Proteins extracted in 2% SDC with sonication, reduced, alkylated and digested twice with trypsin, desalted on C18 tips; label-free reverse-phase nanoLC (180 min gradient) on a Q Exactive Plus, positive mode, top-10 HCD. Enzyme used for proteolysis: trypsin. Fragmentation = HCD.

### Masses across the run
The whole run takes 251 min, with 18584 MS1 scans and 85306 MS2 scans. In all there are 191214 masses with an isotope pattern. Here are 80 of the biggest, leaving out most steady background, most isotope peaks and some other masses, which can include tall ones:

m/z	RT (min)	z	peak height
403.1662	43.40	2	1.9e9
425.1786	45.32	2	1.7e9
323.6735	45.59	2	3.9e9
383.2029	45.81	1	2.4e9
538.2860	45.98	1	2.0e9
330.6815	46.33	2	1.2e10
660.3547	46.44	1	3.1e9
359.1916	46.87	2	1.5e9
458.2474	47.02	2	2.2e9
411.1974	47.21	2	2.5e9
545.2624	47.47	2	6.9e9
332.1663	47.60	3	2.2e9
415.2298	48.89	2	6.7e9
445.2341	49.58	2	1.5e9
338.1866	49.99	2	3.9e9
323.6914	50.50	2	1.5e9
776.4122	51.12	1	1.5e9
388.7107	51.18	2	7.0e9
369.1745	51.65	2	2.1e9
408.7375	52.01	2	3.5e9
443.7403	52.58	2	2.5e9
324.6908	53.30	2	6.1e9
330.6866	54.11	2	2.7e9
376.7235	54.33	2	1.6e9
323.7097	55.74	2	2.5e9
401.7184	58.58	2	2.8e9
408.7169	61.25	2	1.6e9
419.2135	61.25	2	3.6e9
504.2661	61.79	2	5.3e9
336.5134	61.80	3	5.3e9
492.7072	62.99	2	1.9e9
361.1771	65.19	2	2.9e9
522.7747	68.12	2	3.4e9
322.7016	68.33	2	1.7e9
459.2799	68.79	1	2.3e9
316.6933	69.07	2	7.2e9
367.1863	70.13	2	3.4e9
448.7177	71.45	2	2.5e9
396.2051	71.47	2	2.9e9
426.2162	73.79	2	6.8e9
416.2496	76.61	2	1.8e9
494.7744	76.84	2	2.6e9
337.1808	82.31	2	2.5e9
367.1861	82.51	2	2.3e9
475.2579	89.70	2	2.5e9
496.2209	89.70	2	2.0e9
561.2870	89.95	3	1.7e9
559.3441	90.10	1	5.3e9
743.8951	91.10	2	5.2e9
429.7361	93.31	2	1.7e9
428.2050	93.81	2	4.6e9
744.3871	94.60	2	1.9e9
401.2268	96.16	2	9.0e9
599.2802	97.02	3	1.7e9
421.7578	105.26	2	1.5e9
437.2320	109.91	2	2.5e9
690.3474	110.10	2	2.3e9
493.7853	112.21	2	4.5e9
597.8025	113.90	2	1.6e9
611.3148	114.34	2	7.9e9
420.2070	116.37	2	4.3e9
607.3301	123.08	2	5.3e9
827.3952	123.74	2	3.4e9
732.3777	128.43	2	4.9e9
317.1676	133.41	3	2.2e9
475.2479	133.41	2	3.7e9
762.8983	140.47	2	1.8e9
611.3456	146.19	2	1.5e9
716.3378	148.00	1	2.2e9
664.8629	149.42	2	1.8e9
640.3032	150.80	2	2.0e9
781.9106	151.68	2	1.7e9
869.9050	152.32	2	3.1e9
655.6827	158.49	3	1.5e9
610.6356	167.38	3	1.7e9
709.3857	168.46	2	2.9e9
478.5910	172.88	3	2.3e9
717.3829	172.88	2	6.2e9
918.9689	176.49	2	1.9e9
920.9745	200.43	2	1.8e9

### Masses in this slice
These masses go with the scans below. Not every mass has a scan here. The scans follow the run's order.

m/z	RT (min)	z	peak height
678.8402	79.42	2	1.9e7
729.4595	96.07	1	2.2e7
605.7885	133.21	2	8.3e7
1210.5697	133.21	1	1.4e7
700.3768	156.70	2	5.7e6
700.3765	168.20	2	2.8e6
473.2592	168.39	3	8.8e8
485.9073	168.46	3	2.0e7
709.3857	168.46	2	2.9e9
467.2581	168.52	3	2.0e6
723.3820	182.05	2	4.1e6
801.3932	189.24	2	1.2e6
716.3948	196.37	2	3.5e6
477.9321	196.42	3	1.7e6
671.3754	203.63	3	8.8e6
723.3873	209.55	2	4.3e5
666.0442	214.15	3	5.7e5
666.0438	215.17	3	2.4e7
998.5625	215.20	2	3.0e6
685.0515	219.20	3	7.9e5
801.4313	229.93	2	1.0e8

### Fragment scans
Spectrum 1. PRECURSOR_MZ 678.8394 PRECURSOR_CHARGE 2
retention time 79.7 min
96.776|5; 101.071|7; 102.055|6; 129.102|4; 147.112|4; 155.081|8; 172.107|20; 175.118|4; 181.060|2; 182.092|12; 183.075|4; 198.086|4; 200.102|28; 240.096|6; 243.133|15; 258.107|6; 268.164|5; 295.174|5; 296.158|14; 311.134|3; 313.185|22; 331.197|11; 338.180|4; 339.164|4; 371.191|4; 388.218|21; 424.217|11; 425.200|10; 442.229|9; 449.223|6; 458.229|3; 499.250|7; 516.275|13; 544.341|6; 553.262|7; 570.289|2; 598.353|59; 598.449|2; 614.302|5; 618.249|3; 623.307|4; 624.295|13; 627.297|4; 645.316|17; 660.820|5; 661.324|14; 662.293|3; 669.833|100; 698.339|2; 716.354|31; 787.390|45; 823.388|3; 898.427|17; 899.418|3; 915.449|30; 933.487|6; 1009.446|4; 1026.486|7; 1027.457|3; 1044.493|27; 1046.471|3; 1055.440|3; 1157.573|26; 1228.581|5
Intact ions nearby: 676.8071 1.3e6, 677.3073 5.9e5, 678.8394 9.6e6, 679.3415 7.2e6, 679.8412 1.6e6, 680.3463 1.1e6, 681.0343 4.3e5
Top candidate: QALEQAAEQGPSK
Reliability: 99%
Peak annotations:
101.071: a1+
102.055: imm(E)
129.102: y1-H2O+
147.112: y1+
155.081: int(GP)
172.107: a2+
182.092: b2-H2O+
183.075: b2-NH3+
200.102: b2+
240.096: int(EQ-H2O)
243.133: int(LE)
258.107: int(EQ)
295.174: b3-H2O+
296.158: b3-NH3+
313.185: b3+
331.197: y3+
371.191: y4-NH3+
388.218: y4+
424.217: b4-H2O+
425.200: b4-NH3+
442.229: b4+
449.223: y9-H2O++
458.229: y9++
499.250: y5-NH3+
516.275: y5+
553.262: b5-NH3+
570.289: b5+
623.307: b6-H2O+
624.295: b6-NH3+
645.316: y6+
669.833: prec-H2O++
698.339: y7-H2O+
716.354: y7+
787.390: y8+
823.388: b8-H2O+
898.427: y9-NH3+
915.449: y9+
1009.446: b10-NH3+
1026.486: b10+
1027.457: y10-NH3+
1044.493: y10+
1157.573: y11+

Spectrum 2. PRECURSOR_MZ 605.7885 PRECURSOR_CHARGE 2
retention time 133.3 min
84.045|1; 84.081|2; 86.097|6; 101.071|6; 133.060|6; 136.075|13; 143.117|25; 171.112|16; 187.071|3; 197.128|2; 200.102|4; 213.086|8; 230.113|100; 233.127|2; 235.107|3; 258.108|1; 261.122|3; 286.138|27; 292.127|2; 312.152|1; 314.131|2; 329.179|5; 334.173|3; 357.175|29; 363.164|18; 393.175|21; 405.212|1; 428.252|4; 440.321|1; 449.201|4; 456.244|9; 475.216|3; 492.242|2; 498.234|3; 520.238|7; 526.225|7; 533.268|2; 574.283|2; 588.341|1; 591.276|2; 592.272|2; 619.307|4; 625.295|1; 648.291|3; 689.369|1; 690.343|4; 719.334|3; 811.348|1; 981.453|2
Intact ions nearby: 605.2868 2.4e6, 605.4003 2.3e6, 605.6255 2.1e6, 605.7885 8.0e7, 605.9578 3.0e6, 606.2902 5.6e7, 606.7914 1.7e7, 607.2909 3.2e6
Top candidate: AVDAVYAQYPN
Reliability: 99%
Peak annotations:
84.045: imm(Q-NH3)
101.071: imm(Q)
133.060: y1+
136.075: imm(Y)
143.117: a2+
171.112: b2+
187.071: int(DA)
200.102: int(AQ)
213.086: y2-NH3+
230.113: y2+
233.127: int(YP-CO)
235.107: int(YA)
261.122: int(YP)
286.138: b3+
292.127: int(QY)
329.179: a4+
334.173: int(AVY)
357.175: b4+
363.164: int(YAQ)
393.175: y3+
405.212: int(AVYA)
428.252: a5+
449.201: int(DAVY)
456.244: b5+
526.225: int(YAQY)
592.272: y5+
619.307: b6+
690.343: b7+

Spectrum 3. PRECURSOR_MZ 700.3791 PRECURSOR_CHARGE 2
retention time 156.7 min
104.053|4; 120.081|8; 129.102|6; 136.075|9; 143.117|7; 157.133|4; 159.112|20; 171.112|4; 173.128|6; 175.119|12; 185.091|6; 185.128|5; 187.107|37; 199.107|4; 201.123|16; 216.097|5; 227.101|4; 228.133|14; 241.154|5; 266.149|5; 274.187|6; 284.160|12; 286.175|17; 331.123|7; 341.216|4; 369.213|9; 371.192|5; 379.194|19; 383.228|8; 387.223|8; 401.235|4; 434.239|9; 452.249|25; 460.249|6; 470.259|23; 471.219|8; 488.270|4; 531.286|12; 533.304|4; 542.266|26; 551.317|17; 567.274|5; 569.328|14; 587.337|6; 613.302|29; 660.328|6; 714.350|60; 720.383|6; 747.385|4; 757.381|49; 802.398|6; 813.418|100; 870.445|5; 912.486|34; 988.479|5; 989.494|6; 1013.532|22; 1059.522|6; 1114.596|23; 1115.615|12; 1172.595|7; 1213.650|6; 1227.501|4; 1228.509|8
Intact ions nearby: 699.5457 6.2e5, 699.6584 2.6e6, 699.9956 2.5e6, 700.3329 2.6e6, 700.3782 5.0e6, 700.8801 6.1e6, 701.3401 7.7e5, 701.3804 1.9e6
Top candidate: SVVTTVVTAAD[Dehydrated]AAGR
Reliability: 85%
Next best: another sequence or form (15%)
Peak annotations:
159.112: a2+
173.128: int(VT-CO)
175.119: y1+
187.107: b2+
201.123: int(VT)
286.175: b3+
369.213: b4-H2O+
387.223: b4+
401.235: int(VVTT)
470.259: b5-H2O+
488.270: b5+
542.266: y6+
569.328: b6-H2O+
587.337: b6+
613.302: y7+
714.350: y8+
813.418: y9+
912.486: y10+
1013.532: y11+
1213.650: y13+

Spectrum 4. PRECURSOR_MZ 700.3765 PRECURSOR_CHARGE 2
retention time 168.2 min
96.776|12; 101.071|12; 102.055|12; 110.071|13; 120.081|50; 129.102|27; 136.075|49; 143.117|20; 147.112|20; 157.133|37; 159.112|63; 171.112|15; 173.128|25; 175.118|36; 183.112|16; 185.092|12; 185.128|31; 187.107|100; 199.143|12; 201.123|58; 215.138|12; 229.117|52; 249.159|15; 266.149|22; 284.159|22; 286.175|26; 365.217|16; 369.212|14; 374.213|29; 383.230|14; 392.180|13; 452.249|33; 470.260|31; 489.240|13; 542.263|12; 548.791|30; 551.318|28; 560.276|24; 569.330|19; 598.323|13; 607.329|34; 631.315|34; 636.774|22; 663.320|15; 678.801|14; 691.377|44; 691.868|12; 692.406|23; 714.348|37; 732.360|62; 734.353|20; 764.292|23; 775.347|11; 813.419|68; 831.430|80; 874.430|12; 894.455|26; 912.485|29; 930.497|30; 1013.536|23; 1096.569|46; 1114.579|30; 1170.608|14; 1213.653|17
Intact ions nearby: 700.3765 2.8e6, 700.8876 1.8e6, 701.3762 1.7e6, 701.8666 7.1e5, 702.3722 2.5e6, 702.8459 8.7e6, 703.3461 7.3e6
The same precursor as scan 3, but 11 min later. A modification may sit on another residue here, which would move the fragments between the two sites. The peaks in common include that scan's b2+, b3+, y1+, y11+ and y13+.
Top candidate: SVVTT[Dehydrated]VVTAADAAGR
Reliability: 85%
Next best: another sequence or form (15%)
Peak annotations:
159.112: a2+
173.128: int(VT-CO)
175.118: y1+
183.112: int(T[Dehydrated]V)
185.092: int(TT[Dehydrated])
187.107: b2+
199.143: int(VV)
201.123: int(VT)
266.149: int(VTT[Dehydrated]-H2O)
284.159: int(VTT[Dehydrated])
286.175: b3+
369.212: b4-H2O+
374.213: y4+
383.230: int(VVTT[Dehydrated])
452.249: b5-H2O+
470.260: b5+
489.240: y5+
542.263: y6-H2O+
548.791: y12-H2O++
551.318: b6-H2O+
560.276: y6+
569.330: b6+
598.323: y13-H2O++
607.329: y13++
631.315: y7+
691.377: prec-H2O++
691.868: prec-NH3++
714.348: y8-H2O+
732.360: y8+
813.419: y9-H2O+
831.430: y9+
912.485: y10-H2O+
930.497: y10+
1013.536: y11+
1096.569: y12-H2O+
1114.579: y12+
1213.653: y13+

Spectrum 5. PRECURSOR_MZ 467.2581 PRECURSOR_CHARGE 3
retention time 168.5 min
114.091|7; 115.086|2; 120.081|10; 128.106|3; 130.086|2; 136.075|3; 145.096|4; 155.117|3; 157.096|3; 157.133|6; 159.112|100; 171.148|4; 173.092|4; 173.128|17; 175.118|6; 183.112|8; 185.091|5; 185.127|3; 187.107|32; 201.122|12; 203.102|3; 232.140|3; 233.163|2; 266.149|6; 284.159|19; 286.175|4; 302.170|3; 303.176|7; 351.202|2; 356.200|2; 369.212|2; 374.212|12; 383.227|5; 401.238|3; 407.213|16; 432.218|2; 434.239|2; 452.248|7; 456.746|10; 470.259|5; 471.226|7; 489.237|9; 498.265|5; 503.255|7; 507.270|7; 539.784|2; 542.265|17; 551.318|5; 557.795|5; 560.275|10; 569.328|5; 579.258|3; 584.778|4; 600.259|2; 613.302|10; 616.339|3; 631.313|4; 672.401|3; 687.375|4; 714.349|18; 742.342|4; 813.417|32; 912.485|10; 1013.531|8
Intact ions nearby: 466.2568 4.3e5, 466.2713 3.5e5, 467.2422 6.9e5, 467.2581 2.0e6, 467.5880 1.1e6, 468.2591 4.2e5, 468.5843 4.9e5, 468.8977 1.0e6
Top candidate: unidentified

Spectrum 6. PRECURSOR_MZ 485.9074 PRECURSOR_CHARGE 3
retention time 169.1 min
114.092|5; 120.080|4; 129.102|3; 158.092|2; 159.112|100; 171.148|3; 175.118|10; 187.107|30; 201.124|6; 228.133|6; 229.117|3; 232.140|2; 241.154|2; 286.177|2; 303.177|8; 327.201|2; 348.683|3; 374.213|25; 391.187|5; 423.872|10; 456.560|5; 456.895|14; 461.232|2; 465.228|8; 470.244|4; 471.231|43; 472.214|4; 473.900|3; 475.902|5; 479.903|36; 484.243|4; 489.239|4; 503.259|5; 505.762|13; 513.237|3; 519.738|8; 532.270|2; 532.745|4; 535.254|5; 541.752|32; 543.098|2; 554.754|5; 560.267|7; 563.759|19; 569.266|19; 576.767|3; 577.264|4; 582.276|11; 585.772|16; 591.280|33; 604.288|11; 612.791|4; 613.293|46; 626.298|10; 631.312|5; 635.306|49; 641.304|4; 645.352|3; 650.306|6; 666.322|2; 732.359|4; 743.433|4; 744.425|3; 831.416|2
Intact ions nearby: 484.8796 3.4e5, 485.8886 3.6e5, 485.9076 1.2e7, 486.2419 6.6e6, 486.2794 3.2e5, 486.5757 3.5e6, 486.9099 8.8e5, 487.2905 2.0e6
Top candidate: unknown

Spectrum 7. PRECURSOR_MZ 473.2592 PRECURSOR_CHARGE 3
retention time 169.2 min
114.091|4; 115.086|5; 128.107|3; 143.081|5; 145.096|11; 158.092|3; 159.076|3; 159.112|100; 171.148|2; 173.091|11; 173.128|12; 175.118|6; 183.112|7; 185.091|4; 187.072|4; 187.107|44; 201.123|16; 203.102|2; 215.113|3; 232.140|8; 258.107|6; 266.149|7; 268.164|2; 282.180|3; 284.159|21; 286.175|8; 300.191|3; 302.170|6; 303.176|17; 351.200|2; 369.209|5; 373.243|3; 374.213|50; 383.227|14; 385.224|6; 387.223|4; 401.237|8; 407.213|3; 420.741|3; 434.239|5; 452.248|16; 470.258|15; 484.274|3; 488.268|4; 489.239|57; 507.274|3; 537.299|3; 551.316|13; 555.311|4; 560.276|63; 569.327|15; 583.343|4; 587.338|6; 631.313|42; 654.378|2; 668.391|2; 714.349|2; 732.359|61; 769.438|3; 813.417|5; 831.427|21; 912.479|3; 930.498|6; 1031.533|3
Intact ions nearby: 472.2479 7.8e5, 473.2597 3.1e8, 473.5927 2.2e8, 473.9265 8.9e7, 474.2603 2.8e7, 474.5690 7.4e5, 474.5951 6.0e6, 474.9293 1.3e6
Against scan 3, this peptide measures about 18.01 Da heavier. The peaks in common include that scan's b2+, b3+, b4+, b5+, b6+ and y1+. Shifted by that mass: that scan's y6+ to 560.276, y7+ to 631.313, y8+ to 732.359, y9+ to 831.427, y10+ to 930.498.
Top candidate: SVVTTVVTAADAAGR
Reliability: 99%
Peak annotations:
115.086: int(AA-CO)
143.081: int(AA)
145.096: int(TA-CO)
158.092: y1-NH3+
159.076: int(AD-CO)
159.112: a2+
173.091: int(TA)
173.128: int(VT-CO)
175.118: y1+
183.112: int(VT-H2O)
185.091: int(TT-H2O)
187.072: int(AD)
187.107: b2+
201.123: int(VT)
203.102: int(TT)
215.113: y2-NH3+
232.140: y2+
258.107: int(AAD)
268.164: b3-H2O+
282.180: int(VVT-H2O)
284.159: int(VTT-H2O)
286.175: b3+
300.191: int(VVT)
302.170: int(VTT)
303.176: y3+
369.209: b4-H2O+
374.213: y4+
387.223: b4+
401.237: int(VVTT)
407.213: y9-H2O++
470.258: b5-H2O+
488.268: b5+
489.239: y5+
507.274: y11-H2O++
560.276: y6+
569.327: b6-H2O+
587.338: b6+
631.313: y7+
668.391: b7-H2O+
714.349: y8-H2O+
732.359: y8+
769.438: b8-H2O+
813.417: y9-H2O+
831.427: y9+
912.479: y10-H2O+
930.498: y10+
1031.533: y11+

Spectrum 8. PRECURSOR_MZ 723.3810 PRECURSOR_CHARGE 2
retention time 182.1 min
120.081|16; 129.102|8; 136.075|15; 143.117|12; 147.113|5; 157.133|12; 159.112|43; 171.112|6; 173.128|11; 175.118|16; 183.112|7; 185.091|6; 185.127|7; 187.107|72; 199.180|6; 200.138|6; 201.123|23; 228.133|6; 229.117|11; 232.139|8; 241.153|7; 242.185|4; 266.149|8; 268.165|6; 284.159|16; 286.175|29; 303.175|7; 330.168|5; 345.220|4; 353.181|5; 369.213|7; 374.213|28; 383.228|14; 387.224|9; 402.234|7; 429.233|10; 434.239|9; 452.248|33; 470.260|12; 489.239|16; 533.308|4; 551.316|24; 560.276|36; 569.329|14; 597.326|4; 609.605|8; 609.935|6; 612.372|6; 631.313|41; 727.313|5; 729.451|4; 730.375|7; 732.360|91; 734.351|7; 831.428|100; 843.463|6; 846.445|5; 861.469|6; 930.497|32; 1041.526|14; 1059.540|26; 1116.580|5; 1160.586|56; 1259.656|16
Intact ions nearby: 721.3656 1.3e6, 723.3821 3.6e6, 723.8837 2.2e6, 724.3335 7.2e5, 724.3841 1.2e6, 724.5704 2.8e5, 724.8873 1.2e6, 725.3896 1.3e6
Against scan 7, this peptide measures about 27.99 Da heavier. Recurring here: that scan's y3+, y4+, y5+, y6+, y7+, y8+, y9+ and y10+. Shifted by that mass: that scan's y11+ to 1059.540.
Top candidate: SVVTT[Formyl]VVTAADAAGR
Reliability: 90%
Peak annotations:
159.112: a2+
173.128: int(VT-CO)
175.118: y1+
183.112: int(VT-H2O)
187.107: b2+
201.123: int(VT)
229.117: int(T[Formyl]V)
232.139: y2+
268.165: b3-H2O+
286.175: b3+
303.175: y3+
369.213: b4-H2O+
374.213: y4+
387.224: b4+
429.233: int(VVTT[Formyl])
489.239: y5+
560.276: y6+
597.326: b6-H2O+
631.313: y7+
732.360: y8+
831.428: y9+
930.497: y10+
1041.526: y11-H2O+
1059.540: y11+
1160.586: y12+
1259.656: y13+

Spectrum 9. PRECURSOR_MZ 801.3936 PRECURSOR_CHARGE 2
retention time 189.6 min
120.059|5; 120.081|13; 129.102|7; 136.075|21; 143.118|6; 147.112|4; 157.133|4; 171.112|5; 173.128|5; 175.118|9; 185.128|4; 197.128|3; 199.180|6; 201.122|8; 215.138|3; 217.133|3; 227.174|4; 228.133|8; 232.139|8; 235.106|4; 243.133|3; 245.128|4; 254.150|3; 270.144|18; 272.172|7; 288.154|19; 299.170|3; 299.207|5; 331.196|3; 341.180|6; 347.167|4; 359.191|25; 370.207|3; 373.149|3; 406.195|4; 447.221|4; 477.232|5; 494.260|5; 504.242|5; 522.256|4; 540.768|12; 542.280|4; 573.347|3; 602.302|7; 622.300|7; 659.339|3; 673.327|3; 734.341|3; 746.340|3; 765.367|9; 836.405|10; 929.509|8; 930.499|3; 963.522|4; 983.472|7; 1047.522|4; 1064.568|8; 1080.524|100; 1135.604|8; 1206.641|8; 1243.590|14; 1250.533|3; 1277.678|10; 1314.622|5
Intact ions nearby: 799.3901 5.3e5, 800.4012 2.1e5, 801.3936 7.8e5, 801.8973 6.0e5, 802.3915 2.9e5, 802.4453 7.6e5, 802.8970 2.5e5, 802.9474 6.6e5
Top candidate: SSLAYPFAYGC[Carbamidomethyl]IPR
Reliability: 99%
Peak annotations:
120.081: imm(F)
136.075: imm(Y)
157.133: int(LA-CO)
173.128: int(SL-CO)
175.118: y1+
185.128: int(LA)
201.122: int(SL)
217.133: int(PF-CO)
235.106: int(AY)
245.128: int(PF)
270.144: b3-H2O+
272.172: y2+
288.154: b3+
331.196: a4+
341.180: b4-H2O+
359.191: b4+
494.260: a5+
504.242: b5-H2O+
522.256: b5+
540.768: y9++
602.302: y5+
622.300: y10++
765.367: y6+
836.405: y7+
983.472: y8+
1080.524: y9+
1243.590: y10+
1314.622: y11+

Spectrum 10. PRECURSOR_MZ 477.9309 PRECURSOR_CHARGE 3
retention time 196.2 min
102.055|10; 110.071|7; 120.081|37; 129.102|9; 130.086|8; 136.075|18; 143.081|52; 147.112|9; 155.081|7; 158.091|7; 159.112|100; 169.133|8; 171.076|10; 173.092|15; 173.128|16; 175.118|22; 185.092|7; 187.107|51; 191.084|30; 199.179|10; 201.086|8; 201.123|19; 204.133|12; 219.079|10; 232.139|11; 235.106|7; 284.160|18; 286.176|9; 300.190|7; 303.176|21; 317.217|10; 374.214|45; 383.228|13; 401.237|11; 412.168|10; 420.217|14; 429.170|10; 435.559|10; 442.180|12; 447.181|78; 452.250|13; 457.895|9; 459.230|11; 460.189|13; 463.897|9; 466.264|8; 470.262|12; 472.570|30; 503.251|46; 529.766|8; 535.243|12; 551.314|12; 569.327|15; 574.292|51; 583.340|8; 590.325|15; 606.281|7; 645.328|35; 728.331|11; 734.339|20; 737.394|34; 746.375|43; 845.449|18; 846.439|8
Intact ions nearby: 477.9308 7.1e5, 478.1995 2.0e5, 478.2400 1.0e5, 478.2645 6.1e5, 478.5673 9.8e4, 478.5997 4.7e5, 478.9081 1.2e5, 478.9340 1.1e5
Top candidate: not identified

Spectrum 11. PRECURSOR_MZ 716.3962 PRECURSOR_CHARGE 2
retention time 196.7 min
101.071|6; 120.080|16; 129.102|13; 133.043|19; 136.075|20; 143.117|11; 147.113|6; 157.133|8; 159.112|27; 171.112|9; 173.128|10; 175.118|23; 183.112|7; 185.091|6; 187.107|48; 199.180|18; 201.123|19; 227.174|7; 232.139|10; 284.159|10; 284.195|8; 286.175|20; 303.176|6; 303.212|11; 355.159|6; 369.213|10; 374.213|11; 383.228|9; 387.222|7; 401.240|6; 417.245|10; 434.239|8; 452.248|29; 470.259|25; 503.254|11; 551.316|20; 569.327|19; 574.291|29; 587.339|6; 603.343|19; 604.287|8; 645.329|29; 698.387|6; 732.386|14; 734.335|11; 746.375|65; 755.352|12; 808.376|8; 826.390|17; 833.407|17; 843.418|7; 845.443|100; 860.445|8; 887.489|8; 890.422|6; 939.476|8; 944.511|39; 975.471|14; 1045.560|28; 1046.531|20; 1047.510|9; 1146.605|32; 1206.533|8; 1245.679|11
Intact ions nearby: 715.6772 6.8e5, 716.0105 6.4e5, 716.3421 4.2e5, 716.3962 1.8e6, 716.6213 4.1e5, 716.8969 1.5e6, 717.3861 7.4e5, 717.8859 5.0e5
Top candidate: not identified

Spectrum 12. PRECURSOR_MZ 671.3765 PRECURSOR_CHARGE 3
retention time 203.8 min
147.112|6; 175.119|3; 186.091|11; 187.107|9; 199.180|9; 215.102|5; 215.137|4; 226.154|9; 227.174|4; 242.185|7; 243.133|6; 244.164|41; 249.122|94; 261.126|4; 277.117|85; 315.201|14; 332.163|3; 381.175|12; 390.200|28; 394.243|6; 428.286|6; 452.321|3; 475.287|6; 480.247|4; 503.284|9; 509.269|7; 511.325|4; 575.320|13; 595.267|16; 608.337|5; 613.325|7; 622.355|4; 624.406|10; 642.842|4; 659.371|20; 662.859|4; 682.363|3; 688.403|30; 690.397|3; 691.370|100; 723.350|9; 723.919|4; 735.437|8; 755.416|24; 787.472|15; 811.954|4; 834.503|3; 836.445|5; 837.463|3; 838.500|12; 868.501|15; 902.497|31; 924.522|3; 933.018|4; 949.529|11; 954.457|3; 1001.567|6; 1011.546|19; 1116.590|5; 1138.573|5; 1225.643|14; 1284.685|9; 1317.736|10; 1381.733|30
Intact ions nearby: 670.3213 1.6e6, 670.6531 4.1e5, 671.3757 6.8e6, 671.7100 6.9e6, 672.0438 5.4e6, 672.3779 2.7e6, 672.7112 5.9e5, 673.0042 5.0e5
Top candidate: FELIKPPADVDVLM[Oxidation]IAPK
Reliability: 99%
Peak annotations:
147.112: y1+
187.107: int(DV-CO)
199.180: int(LI-CO)
215.102: int(DV)
215.137: int(EL-CO)
226.154: y2-H2O+
227.174: int(LI)
242.185: int(IK)
243.133: int(EL)
244.164: y2+
249.122: a2+
261.126: int(LM[Oxidation])
277.117: b2+
315.201: y3+
332.163: int(M[Oxidation]IA)
381.175: int(PPAD)
390.200: b3+
394.243: y7++
428.286: y4+
452.321: int(LIKP)
475.287: a4+
480.247: int(PPADV)
503.284: b4+
511.325: y5-CH4SO+
575.320: y5+
595.267: int(PPADVD)
613.325: b11++
624.406: y6-CH4SO+
642.842: y12++
659.371: y13-CH4SO++
662.859: b12++
682.363: y13-H2O++
688.403: y6+
691.370: y13++
755.416: y14++
787.472: y7+
811.954: y15++
838.500: y8-CH4SO+
868.501: y16++
902.497: y8+
933.018: y17++
1001.567: y9+
1011.546: b9+
1116.590: y10+
1225.643: b11+
1284.685: y12+
1317.736: y13-CH4SO+
1381.733: y13+

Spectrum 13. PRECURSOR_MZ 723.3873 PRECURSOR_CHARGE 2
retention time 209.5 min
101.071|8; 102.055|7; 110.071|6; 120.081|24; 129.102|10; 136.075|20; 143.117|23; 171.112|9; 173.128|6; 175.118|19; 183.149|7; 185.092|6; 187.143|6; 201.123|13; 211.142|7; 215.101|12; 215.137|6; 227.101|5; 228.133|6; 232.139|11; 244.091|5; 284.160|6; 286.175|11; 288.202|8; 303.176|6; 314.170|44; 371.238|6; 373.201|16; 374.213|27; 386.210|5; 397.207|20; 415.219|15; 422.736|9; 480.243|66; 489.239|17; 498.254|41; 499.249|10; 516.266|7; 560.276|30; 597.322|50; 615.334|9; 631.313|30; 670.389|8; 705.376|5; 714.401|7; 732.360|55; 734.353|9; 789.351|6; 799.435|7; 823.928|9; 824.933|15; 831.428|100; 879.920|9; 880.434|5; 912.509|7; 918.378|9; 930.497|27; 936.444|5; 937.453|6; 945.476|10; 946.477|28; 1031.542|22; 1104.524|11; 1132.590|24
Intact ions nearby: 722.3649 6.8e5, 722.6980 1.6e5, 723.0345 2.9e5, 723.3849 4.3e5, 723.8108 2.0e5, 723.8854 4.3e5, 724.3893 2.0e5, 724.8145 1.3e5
Same precursor as scan 8, but 27 min later. A modification may sit on another residue here, which would move the fragments between the two sites. Recurring here: scan 8's y3+, y4+, y5+, y6+, y7+, y8+, y9+ and y10+.
Top candidate: [Formyl]-SVVTTVVTAADAAGR
Reliability: 60%
Next best: S[Formyl]VVTTVVTAADAAGR (25%)
The fragments leave the site open.
Peak annotations (first sequence):
173.128: int(VT-CO)
175.118: y1+
201.123: int(VT)
215.101: b2+
232.139: y2+
286.175: a3+
303.176: y3+
314.170: b3+
374.213: y4+
397.207: b4-H2O+
415.219: b4+
489.239: y5+
498.254: b5-H2O+
516.266: b5+
560.276: y6+
597.322: b6-H2O+
615.334: b6+
631.313: y7+
714.401: b7+
732.360: y8+
831.428: y9+
930.497: y10+
1031.542: y11+
1132.590: y12+

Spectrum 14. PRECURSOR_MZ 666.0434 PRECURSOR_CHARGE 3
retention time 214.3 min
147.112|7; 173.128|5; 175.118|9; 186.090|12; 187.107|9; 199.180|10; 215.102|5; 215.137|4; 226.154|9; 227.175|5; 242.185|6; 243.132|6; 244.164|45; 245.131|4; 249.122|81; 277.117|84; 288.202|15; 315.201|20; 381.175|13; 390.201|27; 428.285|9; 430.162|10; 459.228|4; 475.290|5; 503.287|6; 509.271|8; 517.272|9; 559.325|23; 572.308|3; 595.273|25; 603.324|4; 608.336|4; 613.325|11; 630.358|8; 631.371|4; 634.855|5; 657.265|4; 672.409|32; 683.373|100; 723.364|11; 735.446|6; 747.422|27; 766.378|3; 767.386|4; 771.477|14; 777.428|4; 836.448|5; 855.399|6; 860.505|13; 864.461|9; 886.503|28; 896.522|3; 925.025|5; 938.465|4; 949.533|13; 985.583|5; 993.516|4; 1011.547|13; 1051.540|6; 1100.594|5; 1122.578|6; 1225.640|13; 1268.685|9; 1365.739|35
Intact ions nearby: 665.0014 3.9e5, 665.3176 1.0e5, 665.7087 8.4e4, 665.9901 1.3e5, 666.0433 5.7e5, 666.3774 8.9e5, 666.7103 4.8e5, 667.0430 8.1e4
Against scan 12, this peptide measures about 16.00 Da lighter. Shared peaks include scan 12's b4+, b9+, b11+, b11++, y1+, y2+, y3+ and y4+. Moved by the same mass: that scan's y5+ to 559.325, y6+ to 672.409, y7+ to 771.477, y8+ to 886.503, y10+ to 1100.594.
Top candidate: FELIKPPADVDVLMIAPK
Reliability: 99%
Peak annotations:
147.112: y1+
187.107: int(DV-CO)
199.180: int(LI-CO)
215.102: int(DV)
215.137: int(EL-CO)
226.154: y2-H2O+
227.175: int(LI)
242.185: int(IK)
243.132: int(EL)
244.164: y2+
245.131: int(LM)
249.122: a2+
277.117: b2+
315.201: y3+
381.175: int(PPAD)
390.201: b3+
428.285: y4+
459.228: int(DVLM)
475.290: a4+
503.287: b4+
559.325: y5+
595.273: int(PPADVD)
613.325: b11++
672.409: y6+
683.373: y13++
747.422: y14++
771.477: y7+
860.505: y16++
886.503: y8+
896.522: b8+
925.025: y17++
1011.547: b9+
1100.594: y10+
1225.640: b11+
1268.685: y12+
1365.739: y13+

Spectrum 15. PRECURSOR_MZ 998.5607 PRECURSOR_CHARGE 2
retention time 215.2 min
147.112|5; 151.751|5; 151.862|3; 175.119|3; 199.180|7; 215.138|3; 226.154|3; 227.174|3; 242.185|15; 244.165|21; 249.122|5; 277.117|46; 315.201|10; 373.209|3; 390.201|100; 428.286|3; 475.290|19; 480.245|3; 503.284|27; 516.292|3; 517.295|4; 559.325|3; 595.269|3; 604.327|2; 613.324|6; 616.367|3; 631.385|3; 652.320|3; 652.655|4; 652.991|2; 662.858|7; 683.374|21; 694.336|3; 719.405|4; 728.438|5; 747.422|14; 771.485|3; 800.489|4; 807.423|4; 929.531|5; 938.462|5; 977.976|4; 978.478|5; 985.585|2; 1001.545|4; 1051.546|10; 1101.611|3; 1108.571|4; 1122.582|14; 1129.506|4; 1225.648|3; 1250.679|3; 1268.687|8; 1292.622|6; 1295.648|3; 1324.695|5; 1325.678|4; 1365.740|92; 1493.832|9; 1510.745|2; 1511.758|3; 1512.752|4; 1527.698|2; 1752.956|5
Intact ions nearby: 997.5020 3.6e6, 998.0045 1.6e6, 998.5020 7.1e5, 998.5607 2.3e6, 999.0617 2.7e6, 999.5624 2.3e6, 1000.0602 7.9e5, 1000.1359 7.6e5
Same neutral mass as scan 14, at another charge. Recurring here: scan 14's y3+, y4+, y5+, y7+, y12+, y13+, y13++ and y14++.
Top candidate: FELIKPPADVDVLMIAPK
Reliability: 99%
Peak annotations:
147.112: y1+
199.180: int(LI-CO)
226.154: y2-H2O+
227.174: int(LI)
242.185: int(IK)
244.165: y2+
249.122: a2+
277.117: b2+
315.201: y3+
390.201: b3+
428.286: y4+
475.290: a4+
480.245: int(PPADV)
503.284: b4+
559.325: y5+
595.269: int(PPADVD)
613.324: b11++
631.385: b5+
662.858: b12++
683.374: y13++
719.405: b13++
728.438: b6+
747.422: y14++
771.485: y7+
1225.648: b11+
1250.679: y12-H2O+
1268.687: y12+
1365.740: y13+
1493.832: y14+
1752.956: b16+

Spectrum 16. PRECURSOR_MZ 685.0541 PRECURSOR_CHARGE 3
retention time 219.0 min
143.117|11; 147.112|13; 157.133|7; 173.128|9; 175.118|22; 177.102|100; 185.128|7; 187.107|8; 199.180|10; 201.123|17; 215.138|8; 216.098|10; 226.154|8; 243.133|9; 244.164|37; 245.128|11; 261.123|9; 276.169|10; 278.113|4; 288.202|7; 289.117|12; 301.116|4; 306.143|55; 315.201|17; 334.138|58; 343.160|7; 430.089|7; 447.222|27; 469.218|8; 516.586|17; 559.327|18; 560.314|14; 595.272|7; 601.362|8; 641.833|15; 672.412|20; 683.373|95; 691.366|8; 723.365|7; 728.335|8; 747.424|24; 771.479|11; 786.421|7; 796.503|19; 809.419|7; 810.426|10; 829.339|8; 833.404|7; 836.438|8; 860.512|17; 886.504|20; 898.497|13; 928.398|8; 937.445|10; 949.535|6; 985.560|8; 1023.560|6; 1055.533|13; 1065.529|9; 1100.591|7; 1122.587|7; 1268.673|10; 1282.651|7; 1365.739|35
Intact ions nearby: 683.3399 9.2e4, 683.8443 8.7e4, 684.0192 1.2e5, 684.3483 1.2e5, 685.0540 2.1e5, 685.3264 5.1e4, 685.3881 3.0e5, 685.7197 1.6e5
Compared with scan 14, this peptide measures about 57.03 Da heavier. Shared peaks include that scan's y7+, y8+, y10+, y12+, y13+, y13++, y14++ and y16++. Moved by the same mass, divided by the ion's charge: scan 14's b3+ to 447.222, b4+ to 560.314, b11+ to 1282.651, b11++ to 641.833.
Top candidate: [Carbamidomethyl]-FELIKPPADVDVLMIAPK
Reliability: 65%
Next best: FE[Carbamidomethyl]LIKPPADVDVLMIAPK (10%); another sequence or form (25%)
The fragments leave the site open.
Peak annotations (first sequence):
147.112: y1+
157.133: int(IA-CO)
177.102: a1+
185.128: int(IA)
215.138: int(EL-CO)
226.154: y2-H2O+
243.133: int(EL)
244.164: y2+
306.143: a2+
315.201: y3+
334.138: b2+
447.222: b3+
559.327: y5+
560.314: b4+
595.272: int(PPADVD)
641.833: b11++
672.412: y6+
683.373: y13++
691.366: b12++
747.424: y14++
771.479: y7+
860.512: y16++
886.504: y8+
985.560: y9+
1100.591: y10+
1268.673: y12+
1282.651: b11+
1365.739: y13+

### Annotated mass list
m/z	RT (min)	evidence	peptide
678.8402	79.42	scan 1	QALEQAAEQGPSK
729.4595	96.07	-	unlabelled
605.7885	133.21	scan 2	AVDAVYAQYPN
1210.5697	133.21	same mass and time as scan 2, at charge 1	AVDAVYAQYPN
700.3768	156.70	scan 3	SVVTTVVTAAD[Dehydrated]AAGR
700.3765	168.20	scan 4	SVVTT[Dehydrated]VVTAADAAGR
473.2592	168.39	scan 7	SVVTTVVTAADAAGR
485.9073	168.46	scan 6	unlabelled
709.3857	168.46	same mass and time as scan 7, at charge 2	SVVTTVVTAADAAGR
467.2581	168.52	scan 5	unlabelled
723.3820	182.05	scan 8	SVVTT[Formyl]VVTAADAAGR
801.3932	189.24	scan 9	SSLAYPFAYGC[Carbamidomethyl]IPR
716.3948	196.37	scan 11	unlabelled
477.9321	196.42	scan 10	unlabelled
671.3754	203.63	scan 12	FELIKPPADVDVLM[Oxidation]IAPK
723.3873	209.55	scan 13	[Formyl]-SVVTTVVTAADAAGR (site uncertain)
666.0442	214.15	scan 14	FELIKPPADVDVLMIAPK
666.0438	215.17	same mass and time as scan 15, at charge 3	FELIKPPADVDVLMIAPK
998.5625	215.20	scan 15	FELIKPPADVDVLMIAPK
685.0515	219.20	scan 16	[Carbamidomethyl]-FELIKPPADVDVLMIAPK (uncertain)
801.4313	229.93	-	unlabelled